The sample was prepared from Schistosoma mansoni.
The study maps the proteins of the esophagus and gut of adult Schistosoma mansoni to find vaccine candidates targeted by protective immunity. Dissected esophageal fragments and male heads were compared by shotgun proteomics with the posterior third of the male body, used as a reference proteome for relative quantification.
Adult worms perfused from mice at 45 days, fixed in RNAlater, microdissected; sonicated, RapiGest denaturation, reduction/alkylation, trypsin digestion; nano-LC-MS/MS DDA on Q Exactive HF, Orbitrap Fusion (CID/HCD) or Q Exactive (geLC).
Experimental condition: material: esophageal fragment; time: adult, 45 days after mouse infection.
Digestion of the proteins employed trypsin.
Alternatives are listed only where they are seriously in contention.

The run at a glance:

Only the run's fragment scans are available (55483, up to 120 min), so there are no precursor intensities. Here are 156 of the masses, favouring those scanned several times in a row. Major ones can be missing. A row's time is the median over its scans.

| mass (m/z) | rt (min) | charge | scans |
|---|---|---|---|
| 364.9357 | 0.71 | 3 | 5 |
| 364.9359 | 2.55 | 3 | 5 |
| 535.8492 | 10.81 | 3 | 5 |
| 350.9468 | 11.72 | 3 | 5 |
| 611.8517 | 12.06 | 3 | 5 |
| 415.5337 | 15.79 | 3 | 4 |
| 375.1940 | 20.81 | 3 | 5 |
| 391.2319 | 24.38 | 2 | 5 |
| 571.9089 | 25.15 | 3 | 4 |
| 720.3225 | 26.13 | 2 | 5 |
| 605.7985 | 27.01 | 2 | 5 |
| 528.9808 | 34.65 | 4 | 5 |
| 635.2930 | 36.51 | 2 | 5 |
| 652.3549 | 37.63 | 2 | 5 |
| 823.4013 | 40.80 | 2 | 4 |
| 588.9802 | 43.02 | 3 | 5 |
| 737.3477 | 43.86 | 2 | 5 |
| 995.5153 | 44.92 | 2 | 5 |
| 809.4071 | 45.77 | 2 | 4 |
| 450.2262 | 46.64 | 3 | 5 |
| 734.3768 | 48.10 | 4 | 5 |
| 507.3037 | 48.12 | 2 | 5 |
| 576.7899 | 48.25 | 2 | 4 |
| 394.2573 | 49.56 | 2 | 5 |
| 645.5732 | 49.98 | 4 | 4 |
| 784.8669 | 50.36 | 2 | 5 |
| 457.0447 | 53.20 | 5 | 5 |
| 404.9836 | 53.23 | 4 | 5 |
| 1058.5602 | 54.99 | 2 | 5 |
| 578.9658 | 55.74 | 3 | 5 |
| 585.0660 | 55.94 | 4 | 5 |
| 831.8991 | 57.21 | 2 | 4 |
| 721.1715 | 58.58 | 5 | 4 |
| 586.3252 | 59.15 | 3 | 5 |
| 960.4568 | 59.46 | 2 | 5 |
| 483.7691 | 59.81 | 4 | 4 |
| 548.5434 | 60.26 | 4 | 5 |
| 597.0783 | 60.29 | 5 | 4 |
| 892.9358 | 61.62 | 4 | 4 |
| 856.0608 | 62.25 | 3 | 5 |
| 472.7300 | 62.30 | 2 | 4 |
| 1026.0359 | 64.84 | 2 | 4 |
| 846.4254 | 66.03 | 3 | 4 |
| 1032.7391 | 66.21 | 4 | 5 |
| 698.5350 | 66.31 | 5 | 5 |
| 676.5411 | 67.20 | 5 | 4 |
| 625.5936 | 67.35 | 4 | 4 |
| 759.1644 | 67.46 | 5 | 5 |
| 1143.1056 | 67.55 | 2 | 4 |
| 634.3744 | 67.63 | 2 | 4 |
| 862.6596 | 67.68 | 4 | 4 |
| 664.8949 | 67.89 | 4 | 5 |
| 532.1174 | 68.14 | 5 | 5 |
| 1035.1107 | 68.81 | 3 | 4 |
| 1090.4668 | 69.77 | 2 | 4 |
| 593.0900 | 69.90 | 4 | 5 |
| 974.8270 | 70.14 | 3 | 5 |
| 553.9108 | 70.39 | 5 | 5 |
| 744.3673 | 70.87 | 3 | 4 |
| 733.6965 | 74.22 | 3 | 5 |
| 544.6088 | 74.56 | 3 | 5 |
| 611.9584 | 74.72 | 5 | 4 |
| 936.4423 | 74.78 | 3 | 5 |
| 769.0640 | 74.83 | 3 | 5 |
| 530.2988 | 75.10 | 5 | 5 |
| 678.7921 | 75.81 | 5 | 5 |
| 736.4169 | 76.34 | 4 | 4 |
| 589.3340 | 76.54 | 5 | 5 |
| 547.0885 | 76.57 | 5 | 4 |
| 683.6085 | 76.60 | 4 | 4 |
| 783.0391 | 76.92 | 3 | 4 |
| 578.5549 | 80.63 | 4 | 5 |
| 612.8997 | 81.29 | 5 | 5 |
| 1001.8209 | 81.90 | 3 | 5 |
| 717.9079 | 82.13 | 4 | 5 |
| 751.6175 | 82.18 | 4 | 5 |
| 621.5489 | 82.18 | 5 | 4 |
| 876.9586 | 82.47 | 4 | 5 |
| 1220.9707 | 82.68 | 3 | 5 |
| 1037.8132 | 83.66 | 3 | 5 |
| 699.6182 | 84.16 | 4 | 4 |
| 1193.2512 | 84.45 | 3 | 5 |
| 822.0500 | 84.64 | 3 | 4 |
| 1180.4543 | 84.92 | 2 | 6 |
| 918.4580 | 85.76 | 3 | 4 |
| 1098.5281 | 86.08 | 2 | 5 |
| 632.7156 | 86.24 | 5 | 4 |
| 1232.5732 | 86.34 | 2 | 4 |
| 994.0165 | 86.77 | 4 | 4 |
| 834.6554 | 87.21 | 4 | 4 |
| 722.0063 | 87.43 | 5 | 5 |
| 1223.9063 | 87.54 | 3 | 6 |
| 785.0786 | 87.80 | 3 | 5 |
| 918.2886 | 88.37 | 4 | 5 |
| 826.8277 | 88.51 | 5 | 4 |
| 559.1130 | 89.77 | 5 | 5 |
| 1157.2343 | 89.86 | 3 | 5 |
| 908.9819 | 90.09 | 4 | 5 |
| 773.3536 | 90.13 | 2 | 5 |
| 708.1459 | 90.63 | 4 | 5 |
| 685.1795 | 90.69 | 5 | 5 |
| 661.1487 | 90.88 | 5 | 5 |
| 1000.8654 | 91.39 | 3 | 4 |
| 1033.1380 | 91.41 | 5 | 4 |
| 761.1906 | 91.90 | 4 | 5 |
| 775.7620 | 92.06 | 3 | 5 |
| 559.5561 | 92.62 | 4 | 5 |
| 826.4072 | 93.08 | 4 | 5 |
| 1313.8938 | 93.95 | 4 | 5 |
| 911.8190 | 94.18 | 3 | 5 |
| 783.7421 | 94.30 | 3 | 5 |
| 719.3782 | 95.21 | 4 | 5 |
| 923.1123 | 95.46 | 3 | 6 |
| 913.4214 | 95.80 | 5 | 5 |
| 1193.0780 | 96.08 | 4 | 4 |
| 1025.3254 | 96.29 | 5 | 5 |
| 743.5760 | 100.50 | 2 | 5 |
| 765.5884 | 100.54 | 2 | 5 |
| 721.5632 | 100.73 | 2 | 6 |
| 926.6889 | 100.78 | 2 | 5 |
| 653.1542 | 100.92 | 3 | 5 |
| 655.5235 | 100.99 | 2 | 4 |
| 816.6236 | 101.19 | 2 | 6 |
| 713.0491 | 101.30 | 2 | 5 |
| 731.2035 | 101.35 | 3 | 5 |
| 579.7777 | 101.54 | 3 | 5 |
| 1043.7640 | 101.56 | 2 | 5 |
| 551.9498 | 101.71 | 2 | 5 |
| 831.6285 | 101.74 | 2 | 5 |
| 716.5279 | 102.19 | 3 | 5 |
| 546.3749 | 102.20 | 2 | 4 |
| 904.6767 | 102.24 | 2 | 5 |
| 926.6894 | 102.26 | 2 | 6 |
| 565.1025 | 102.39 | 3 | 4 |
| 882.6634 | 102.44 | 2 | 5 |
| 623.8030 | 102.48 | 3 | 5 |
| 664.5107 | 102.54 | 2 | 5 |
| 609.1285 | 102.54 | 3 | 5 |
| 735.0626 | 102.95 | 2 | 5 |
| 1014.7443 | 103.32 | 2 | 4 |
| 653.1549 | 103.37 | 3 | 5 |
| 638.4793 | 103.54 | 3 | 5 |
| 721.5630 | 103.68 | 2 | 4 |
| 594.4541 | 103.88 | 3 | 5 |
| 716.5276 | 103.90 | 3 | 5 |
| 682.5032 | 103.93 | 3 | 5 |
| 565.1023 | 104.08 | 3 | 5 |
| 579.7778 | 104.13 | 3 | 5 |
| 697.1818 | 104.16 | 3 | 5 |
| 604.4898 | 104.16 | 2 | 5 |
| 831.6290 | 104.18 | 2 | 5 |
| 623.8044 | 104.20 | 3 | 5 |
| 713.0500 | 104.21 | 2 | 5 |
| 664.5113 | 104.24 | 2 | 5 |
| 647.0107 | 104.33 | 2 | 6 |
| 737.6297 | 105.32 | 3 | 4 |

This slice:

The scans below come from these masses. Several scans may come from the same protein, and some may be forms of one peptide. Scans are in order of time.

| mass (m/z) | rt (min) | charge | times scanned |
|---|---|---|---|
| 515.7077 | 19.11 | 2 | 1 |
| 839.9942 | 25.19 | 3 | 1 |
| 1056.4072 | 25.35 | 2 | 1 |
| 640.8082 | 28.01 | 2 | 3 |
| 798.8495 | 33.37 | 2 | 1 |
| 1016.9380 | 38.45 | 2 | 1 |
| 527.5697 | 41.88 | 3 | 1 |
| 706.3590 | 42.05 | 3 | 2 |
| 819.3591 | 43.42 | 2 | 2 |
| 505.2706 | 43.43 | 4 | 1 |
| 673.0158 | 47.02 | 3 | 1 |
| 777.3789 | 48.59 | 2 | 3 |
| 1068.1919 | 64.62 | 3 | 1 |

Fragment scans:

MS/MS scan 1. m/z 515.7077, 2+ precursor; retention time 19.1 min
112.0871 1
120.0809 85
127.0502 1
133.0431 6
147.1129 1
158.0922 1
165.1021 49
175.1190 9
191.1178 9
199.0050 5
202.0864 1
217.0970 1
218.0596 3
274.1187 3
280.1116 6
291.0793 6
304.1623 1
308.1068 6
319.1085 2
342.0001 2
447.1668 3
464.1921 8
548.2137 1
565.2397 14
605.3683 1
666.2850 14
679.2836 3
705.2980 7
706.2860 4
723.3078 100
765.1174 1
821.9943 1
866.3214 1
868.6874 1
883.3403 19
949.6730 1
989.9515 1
Explained peaks: 112.0871 -> imm. R-NH3, 120.0809 -> imm. F, 133.0431 -> imm. C(cam), 158.0922 -> y1-NH3, 175.1190 -> y1, 218.0596 -> internal C[+57.0215]G, 274.1187 -> y4-H2O++, 280.1116 -> a2, 304.1623 -> y2, 308.1068 -> b2, 319.1085 -> internal C[+57.0215]GT, 447.1668 -> y3-NH3, 464.1921 -> y3, 548.2137 -> y4-NH3, 565.2397 -> y4, 666.2850 -> y5, 705.2980 -> y6-H2O, 706.2860 -> y6-NH3, 723.3078 -> y6, 866.3214 -> y7-NH3, 883.3403 -> y7
Sequence: FC[+57.0215]GTTC[+57.0215]ER
ID confidence: very high
From: Sm29 (Sm29, O96368)

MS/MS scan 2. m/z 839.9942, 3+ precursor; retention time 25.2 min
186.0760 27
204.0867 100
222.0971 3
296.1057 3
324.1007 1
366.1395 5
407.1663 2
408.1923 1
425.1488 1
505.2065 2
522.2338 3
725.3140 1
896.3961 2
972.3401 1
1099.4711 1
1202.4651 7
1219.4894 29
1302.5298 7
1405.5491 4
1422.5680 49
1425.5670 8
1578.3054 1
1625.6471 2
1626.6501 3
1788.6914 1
Explained peaks: 186.0760 -> HexNAc-H2O oxonium, 204.0867 -> HexNAc oxonium, 296.1057 -> a2, 324.1007 -> b2, 366.1395 -> HexHexNAc oxonium, 407.1663 -> Y0+++, 408.1923 -> y3, 425.1488 -> b3, 505.2065 -> y4-NH3, 522.2338 -> y4, 896.3961 -> y7, 972.3401 -> b7, 1219.4894 -> Y0, 1422.5680 -> Y1, 1625.6471 -> Y2, 1626.6501 -> Y2 13C
Sequence: C[+57.0215]YTC[+57.0215]LN[+1298.4760]C[+57.0215]TK
ID confidence: high
From: Sm29 (Sm29, O96368)

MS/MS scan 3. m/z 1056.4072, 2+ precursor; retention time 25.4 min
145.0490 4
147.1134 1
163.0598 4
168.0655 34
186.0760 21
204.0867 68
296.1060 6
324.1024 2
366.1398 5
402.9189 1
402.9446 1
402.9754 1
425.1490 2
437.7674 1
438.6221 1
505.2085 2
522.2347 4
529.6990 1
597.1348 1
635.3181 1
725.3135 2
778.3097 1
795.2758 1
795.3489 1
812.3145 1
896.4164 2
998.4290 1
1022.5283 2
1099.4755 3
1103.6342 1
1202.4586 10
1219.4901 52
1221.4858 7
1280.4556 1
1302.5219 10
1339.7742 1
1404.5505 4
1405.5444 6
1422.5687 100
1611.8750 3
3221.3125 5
Explained peaks: 147.1134 -> y1, 168.0655 -> HexNAc-2H2O oxonium, 186.0760 -> HexNAc-H2O oxonium, 204.0867 -> HexNAc oxonium, 296.1060 -> a2, 324.1024 -> b2, 366.1398 -> HexHexNAc oxonium, 425.1490 -> b3, 505.2085 -> y4-NH3, 522.2347 -> y4, 635.3181 -> y5, 795.2758 -> b6-NH3, 795.3489 -> y6, 812.3145 -> b6, 1219.4901 -> Y0, 1422.5687 -> Y1
Sequence: C[+57.0215]YTC[+57.0215]LN[+892.3172]C[+57.0215]TK
ID confidence: high
From: Sm29 (Sm29, O96368)

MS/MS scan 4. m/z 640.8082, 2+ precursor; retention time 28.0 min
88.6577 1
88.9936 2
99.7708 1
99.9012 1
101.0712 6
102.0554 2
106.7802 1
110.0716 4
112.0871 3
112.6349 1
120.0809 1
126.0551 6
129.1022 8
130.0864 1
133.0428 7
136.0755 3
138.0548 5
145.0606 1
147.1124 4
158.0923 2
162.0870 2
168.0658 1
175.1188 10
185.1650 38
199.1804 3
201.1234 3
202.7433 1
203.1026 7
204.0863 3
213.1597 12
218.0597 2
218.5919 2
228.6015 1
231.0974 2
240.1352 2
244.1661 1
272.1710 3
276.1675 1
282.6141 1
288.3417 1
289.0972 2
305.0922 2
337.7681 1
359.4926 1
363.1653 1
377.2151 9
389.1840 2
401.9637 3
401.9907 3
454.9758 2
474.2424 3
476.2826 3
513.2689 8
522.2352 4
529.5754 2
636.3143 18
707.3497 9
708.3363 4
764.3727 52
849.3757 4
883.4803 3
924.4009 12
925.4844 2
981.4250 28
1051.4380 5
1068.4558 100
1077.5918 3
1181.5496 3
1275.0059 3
Explained peaks: 112.0871 -> imm. R-NH3, 133.0428 -> imm. C(cam), 145.0606 -> internal SG, 158.0923 -> y1-NH3, 175.1188 -> y1, 185.1650 -> a2, 201.1234 -> internal LS, 203.1026 -> internal TT, 213.1597 -> b2, 218.0597 -> internal GC[+57.0215], 276.1675 -> y2, 289.0972 -> internal C[+57.0215]GA, 305.0922 -> internal SGC[+57.0215], 377.2151 -> y3, 476.2826 -> y4, 636.3143 -> y5, 707.3497 -> y6, 764.3727 -> y7, 924.4009 -> y8, 981.4250 -> y9, 1051.4380 -> y10-NH3, 1068.4558 -> y10, 1181.5496 -> y11
Sequence: VLSGC[+57.0215]GAC[+57.0215]VTTR
ID confidence: very high
From: Sm29 (Sm29, O96368)

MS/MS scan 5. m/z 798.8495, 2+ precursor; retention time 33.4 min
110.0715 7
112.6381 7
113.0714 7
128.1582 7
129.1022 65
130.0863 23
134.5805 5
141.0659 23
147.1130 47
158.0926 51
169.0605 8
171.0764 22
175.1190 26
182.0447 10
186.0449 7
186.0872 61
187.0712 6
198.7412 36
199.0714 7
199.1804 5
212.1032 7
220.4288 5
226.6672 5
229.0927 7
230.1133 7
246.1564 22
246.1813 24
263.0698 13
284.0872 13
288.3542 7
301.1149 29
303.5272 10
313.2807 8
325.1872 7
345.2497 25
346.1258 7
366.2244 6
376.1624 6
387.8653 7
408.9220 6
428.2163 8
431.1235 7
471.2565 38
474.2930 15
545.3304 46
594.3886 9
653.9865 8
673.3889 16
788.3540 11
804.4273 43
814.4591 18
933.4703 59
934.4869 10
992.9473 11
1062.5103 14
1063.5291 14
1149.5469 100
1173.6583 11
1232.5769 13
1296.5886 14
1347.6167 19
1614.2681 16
Explained peaks: 129.1022 -> y1-H2O, 130.0863 -> y1-NH3, 147.1130 -> y1, 158.0926 -> a2, 169.0605 -> b2-NH3, 186.0872 -> b2, 187.0712 -> internal AD, 246.1813 -> y2, 263.0698 -> internal DM[+15.9949], 284.0872 -> b3-NH3, 301.1149 -> b3, 345.2497 -> y3, 346.1258 -> internal SEE, 428.2163 -> internal QAEV, 431.1235 -> b4-NH3, 474.2930 -> y4, 545.3304 -> y5, 673.3889 -> y6, 804.4273 -> y7, 933.4703 -> y8, 1062.5103 -> y9, 1149.5469 -> y10, 1232.5769 -> y11-CH4SO, 1296.5886 -> y11, 1347.6167 -> y12-CH4SO
Sequence: NADM[+15.9949]SEEMQAEVVK
ID confidence: very high
From: Dynein light chain (A0A3Q0KUT1)

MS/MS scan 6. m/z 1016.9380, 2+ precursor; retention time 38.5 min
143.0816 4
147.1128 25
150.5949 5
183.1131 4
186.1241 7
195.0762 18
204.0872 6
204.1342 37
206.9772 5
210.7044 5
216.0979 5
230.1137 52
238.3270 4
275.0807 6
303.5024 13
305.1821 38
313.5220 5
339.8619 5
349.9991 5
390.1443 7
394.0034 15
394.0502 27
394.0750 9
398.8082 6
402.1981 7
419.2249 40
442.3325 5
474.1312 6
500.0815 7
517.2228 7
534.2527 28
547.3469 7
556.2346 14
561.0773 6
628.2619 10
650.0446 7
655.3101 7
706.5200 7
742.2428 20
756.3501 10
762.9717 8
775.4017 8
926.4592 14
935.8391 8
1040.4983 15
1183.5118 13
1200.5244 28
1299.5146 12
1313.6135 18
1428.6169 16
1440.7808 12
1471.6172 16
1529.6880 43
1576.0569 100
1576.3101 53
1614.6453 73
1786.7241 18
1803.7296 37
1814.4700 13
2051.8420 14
Explained peaks: 147.1128 -> y1, 186.1241 -> y2-H2O, 204.1342 -> y2, 216.0979 -> internal NT, 230.1137 -> b2, 275.0807 -> internal C[+57.0215]N, 305.1821 -> y3, 390.1443 -> b3, 402.1981 -> y4-NH3, 419.2249 -> y4, 556.2346 -> y5, 756.3501 -> y7, 926.4592 -> y9, 1040.4983 -> y10, 1183.5118 -> y11-NH3, 1200.5244 -> y11, 1313.6135 -> y12, 1529.6880 -> y14, 1614.6453 -> b14, 1786.7241 -> y16-NH3
Sequence: TQC[+57.0215]NTDLC[+57.0215]NGLTVDNTGK plus a sodium ion in place of a proton (+21.982 Da), site not determined
ID confidence: high
From: Sm29 (Sm29, O96368)

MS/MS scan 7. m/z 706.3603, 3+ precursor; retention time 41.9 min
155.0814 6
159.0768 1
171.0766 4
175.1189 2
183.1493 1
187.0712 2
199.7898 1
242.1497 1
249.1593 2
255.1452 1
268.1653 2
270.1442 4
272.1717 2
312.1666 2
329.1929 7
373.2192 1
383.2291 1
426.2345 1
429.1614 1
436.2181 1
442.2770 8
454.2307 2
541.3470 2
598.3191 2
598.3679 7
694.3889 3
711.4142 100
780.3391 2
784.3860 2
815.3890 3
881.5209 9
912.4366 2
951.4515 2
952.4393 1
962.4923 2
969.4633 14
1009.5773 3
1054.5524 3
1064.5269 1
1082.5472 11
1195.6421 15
Explained peaks: no assignments
Sequence: no peptide assigned

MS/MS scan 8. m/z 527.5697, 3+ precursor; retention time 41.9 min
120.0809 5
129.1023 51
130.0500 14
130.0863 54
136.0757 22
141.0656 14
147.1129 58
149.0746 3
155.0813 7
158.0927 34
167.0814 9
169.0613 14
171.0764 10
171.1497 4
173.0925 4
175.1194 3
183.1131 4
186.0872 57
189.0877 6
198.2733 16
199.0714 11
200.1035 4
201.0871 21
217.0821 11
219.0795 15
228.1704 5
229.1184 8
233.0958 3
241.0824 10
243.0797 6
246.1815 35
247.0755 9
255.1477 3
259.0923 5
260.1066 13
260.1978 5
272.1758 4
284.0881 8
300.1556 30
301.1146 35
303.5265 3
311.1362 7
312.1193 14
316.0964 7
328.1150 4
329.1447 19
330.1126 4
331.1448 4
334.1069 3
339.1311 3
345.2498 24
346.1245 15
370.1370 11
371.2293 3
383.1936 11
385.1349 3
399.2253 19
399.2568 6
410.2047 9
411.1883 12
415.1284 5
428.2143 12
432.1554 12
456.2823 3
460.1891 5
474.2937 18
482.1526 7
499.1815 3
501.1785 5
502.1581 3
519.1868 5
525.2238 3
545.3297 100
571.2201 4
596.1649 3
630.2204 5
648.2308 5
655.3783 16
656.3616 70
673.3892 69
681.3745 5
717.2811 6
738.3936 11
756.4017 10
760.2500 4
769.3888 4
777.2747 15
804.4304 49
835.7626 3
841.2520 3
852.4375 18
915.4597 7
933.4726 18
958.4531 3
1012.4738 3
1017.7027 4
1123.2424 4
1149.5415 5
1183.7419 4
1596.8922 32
Against scan 5, this peptide measures about 16.00 Da lighter. Recurring here: scan 5's y2, y3, y4, y5, y6, y7, y8 and y10.
Explained peaks: 129.1023 -> y1-H2O, 130.0863 -> y1-NH3, 147.1129 -> y1, 158.0927 -> a2, 169.0613 -> b2-NH3, 173.0925 -> internal AE-CO, 186.0872 -> b2, 189.0877 -> internal SE-CO, 199.0714 -> internal SE-H2O, 200.1035 -> internal QA, 201.0871 -> internal AE, 217.0821 -> internal SE, 219.0795 -> internal MS, 228.1704 -> y2-H2O, 229.1184 -> internal EV, 241.0824 -> internal EE-H2O, 246.1815 -> y2, 247.0755 -> internal DM, 259.0923 -> internal EE, 260.1066 -> internal MQ, 284.0881 -> b3-NH3, 300.1556 -> internal AEV, 301.1146 -> b3, 311.1362 -> internal QAE-H2O, 316.0964 -> internal DMS-H2O, 328.1150 -> internal SEE-H2O, 329.1447 -> internal QAE, 331.1448 -> internal MQA, 334.1069 -> internal DMS, 345.2498 -> y3, 346.1245 -> internal SEE, 399.2253 -> internal AEVV, 415.1284 -> b4-NH3, 428.2143 -> internal QAEV, 432.1554 -> b4, 456.2823 -> y4-H2O, 460.1891 -> internal EMQA, 474.2937 -> y4, 501.1785 -> b5-H2O, 502.1581 -> b5-NH3, 519.1868 -> b5, 545.3297 -> y5, 630.2204 -> b6-H2O, 648.2308 -> b6, 655.3783 -> y6-H2O, 656.3616 -> y6-NH3, 673.3892 -> y6, 760.2500 -> b7-NH3, 777.2747 -> b7, 804.4304 -> y7, 915.4597 -> y8-H2O, 933.4726 -> y8, 1149.5415 -> y10
Sequence: NADMSEEMQAEVVK
ID confidence: very high
From: Dynein light chain (A0A3Q0KUT1)

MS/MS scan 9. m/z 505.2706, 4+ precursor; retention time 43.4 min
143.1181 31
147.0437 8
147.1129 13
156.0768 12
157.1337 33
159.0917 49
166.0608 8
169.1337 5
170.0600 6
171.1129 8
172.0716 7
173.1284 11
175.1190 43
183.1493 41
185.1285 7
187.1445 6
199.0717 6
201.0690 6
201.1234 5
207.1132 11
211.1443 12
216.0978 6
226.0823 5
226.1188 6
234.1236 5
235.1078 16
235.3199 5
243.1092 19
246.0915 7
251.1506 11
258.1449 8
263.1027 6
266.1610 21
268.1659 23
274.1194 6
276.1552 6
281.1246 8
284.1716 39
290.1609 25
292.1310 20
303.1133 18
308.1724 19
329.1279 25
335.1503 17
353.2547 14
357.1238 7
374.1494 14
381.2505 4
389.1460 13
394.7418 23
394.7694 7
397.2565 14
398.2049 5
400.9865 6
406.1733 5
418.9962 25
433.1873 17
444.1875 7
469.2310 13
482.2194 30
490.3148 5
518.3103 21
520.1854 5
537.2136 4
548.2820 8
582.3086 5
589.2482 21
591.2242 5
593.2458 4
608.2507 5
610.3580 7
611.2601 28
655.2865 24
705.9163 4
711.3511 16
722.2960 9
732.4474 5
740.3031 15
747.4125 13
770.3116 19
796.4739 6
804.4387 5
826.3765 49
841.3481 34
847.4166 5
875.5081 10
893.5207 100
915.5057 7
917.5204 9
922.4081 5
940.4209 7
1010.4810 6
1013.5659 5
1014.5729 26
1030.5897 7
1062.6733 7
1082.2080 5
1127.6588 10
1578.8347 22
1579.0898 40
Explained peaks: 147.1129 -> y1, 246.0915 -> b2, 266.1610 -> y7+++, 284.1716 -> y2, 303.1133 -> b3, 357.1238 -> b4-NH3, 374.1494 -> b4, 397.2565 -> y3, 520.1854 -> b5-NH3, 537.2136 -> b5, 591.2242 -> b6-NH3, 608.2507 -> b6, 705.9163 -> y13++, 796.4739 -> y7, 875.5081 -> y8-H2O, 893.5207 -> y8, 1030.5897 -> y9
Sequence: MNGAYAPIGIHPSNVVIHK
ID confidence: very high
From: 60S ribosomal protein L26-like protein (Q15ET4)
Probably mixed in: FDTDKDNKISIEEFC[+57.0215]R, 4+, precursor 504.99. Ions: 175.1190 -> y1, 263.1027 -> b2, 335.1503 -> y2, 482.2194 -> y3, 611.2601 -> y4, 722.2960 -> b6, 740.3031 -> y5, 940.4209 -> y7

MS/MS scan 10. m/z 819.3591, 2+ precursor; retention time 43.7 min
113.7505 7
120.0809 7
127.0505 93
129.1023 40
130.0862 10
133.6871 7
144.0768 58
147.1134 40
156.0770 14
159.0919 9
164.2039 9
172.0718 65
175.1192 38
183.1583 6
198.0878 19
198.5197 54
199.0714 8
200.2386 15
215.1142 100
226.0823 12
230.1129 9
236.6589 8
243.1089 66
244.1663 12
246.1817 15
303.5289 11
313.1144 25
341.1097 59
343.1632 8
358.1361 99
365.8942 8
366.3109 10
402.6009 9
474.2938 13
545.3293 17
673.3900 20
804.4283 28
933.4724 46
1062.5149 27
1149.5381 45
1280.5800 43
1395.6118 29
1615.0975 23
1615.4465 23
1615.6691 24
Against scan 8, this peptide measures about 57.02 Da heavier. The peaks in common include that scan's y1, y2, y4, y5, y6, y7, y8 and y10. Moved by the same mass: that scan's b2 to 243.1089, b3 to 358.1361.
Explained peaks: 129.1023 -> y1-H2O, 130.0862 -> y1-NH3, 144.0768 -> a1, 147.1134 -> y1, 172.0718 -> b1, 215.1142 -> a2, 226.0823 -> b2-NH3, 243.1089 -> b2, 246.1817 -> y2, 341.1097 -> b3-NH3, 358.1361 -> b3, 474.2938 -> y4, 545.3293 -> y5, 673.3900 -> y6, 804.4283 -> y7, 933.4724 -> y8, 1062.5149 -> y9, 1149.5381 -> y10, 1280.5800 -> y11, 1395.6118 -> y12
Sequence: [+57.0215]-NADMSEEMQAEVVK
ID confidence: moderate
From: Dynein light chain (A0A3Q0KUT1), if the peptide is right

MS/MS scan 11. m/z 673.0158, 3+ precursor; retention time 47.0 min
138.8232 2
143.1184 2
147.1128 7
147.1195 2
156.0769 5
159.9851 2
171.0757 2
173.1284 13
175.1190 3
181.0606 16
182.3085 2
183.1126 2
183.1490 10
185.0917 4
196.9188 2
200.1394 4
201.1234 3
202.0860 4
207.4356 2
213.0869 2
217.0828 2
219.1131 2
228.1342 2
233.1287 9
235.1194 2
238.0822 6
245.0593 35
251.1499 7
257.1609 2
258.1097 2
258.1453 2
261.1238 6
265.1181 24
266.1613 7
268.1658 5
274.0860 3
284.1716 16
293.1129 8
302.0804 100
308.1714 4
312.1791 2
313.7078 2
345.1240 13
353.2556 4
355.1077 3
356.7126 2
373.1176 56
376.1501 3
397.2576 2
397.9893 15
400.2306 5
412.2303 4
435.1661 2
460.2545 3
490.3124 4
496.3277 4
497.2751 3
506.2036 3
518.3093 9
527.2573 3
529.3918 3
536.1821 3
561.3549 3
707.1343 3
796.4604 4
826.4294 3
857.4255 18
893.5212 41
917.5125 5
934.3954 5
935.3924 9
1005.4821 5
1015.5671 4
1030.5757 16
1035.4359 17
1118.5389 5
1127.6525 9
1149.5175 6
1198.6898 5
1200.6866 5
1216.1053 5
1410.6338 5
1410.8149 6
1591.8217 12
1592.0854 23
Against scan 9, this peptide measures about 1.03 Da lighter. Shared peaks include scan 9's y1, y2, y3, y7, y8 and y9. Shifted by that mass: scan 9's b2 to 245.0593, b3 to 302.0804, b4 to 373.1176, b5 to 536.1821.
Explained peaks: 147.1128 -> y1, 181.0606 -> b2-CH4SO, 185.0917 -> internal PS, 235.1194 -> internal HP, 238.0822 -> b3-CH4SO, 245.0593 -> b2, 251.1499 -> internal IH, 266.1613 -> y2-H2O, 268.1658 -> internal PIG, 274.0860 -> a3, 284.1716 -> y2, 302.0804 -> b3, 308.1714 -> internal GIH, 345.1240 -> a4, 355.1077 -> b4-H2O, 373.1176 -> b4, 397.2576 -> y3, 496.3277 -> y4, 497.2751 -> internal PSNVV, 518.3093 -> internal PIGIH, 536.1821 -> b5, 796.4604 -> y7, 893.5212 -> y8, 1030.5757 -> y9, 1200.6866 -> y11, 1410.8149 -> y13
Sequence: M[+15.9949]N[-17.0265]GAYAPIGIHPSNVVIHK
ID confidence: moderate
From: 60S ribosomal protein L26-like protein (Q15ET4), if the peptide is right

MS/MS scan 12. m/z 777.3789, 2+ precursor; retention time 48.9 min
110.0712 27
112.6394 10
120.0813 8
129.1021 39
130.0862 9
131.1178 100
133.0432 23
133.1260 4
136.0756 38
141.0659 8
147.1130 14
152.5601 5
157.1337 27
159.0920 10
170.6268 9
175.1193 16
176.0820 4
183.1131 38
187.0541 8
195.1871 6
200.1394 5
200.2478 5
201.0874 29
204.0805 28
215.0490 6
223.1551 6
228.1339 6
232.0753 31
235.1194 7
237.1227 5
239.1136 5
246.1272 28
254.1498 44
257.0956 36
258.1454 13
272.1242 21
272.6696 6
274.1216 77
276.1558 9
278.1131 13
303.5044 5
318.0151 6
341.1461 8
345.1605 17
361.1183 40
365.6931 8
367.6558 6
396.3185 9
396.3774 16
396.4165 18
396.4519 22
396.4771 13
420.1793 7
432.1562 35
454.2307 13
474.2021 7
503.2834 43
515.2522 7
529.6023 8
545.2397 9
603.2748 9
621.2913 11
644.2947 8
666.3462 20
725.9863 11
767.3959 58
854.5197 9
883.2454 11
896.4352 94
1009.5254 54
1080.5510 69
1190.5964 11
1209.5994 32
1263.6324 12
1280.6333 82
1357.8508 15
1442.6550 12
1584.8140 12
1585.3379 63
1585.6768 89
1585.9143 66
Explained peaks: 129.1021 -> y1-H2O, 130.0862 -> y1-NH3, 133.0432 -> imm. C(cam), 136.0756 -> imm. Y, 147.1130 -> y1, 246.1272 -> a2, 258.1454 -> y2-H2O, 272.1242 -> internal AEA, 274.1216 -> b2, 276.1558 -> y2, 345.1605 -> b3, 361.1183 -> internal C[+57.0215]AE, 432.1562 -> internal C[+57.0215]AEA, 474.2021 -> b4, 503.2834 -> y4, 545.2397 -> b5, 666.3462 -> y5, 767.3959 -> y6, 896.4352 -> y7, 1009.5254 -> y8, 1080.5510 -> y9, 1209.5994 -> y10, 1280.6333 -> y11
Sequence: IC[+57.0215]AEALETYNIEK
ID confidence: very high
From: Dynein light chain (A0A3Q0KUT1)

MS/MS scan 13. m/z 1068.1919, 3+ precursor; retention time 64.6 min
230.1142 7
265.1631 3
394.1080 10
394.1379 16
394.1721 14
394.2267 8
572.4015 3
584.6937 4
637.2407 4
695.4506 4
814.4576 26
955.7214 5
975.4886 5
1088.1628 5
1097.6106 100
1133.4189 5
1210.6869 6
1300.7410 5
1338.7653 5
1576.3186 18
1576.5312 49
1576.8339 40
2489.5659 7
Explained peaks: 230.1142 -> b2, 814.4576 -> y7, 1097.6106 -> y10, 1210.6869 -> y11
Sequence: TQC[+57.0215]NTDLC[+57.0215]NGLTVDNTGKIPSVPIANPFR
ID confidence: low
From: Sm29 (Sm29, O96368), if the peptide is right

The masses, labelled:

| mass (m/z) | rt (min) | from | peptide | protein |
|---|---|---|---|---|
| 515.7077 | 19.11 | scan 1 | FC[+57.0215]GTTC[+57.0215]ER | Sm29 |
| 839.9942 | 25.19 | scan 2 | C[+57.0215]YTC[+57.0215]LN[+1298.4760]C[+57.0215]TK | Sm29 |
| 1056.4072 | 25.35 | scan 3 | C[+57.0215]YTC[+57.0215]LN[+892.3172]C[+57.0215]TK | Sm29 |
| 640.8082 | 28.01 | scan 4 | VLSGC[+57.0215]GAC[+57.0215]VTTR | Sm29 |
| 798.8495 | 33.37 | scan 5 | NADM[+15.9949]SEEMQAEVVK | Dynein light chain (A0A3Q0KUT1) |
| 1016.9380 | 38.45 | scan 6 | TQC[+57.0215]NTDLC[+57.0215]NGLTVDNTGK with a sodium ion in place of a proton (+21.982 Da); the site is not settled | Sm29 |
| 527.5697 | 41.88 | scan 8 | NADMSEEMQAEVVK | Dynein light chain (A0A3Q0KUT1) |
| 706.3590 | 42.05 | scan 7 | not assigned | - |
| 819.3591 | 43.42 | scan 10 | [+57.0215]-NADMSEEMQAEVVK (uncertain) | Dynein light chain (A0A3Q0KUT1), if the peptide is right |
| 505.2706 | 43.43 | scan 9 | MNGAYAPIGIHPSNVVIHK | 60S ribosomal protein L26-like protein (Q15ET4) |
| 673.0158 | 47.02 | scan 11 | M[+15.9949]N[-17.0265]GAYAPIGIHPSNVVIHK (uncertain) | 60S ribosomal protein L26-like protein (Q15ET4), if the peptide is right |
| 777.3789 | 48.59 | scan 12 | IC[+57.0215]AEALETYNIEK | Dynein light chain (A0A3Q0KUT1) |
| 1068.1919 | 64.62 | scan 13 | TQC[+57.0215]NTDLC[+57.0215]NGLTVDNTGKIPSVPIANPFR (uncertain) | Sm29, if the peptide is right |

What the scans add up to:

- Scans 1, 2, 3, 4 and 6: 4 peptides of Sm29 (Sm29, O96368). These scans cover residues 81-98, 110-118, 123-134 and 142-149 of its 191 residues. Scan 13 may belong here too.
- Scans 5, 8 and 12: 2 peptides of Dynein light chain (A0A3Q0KUT1). These scans cover residues 10-36 of its 89 residues. Scan 10 may belong here too.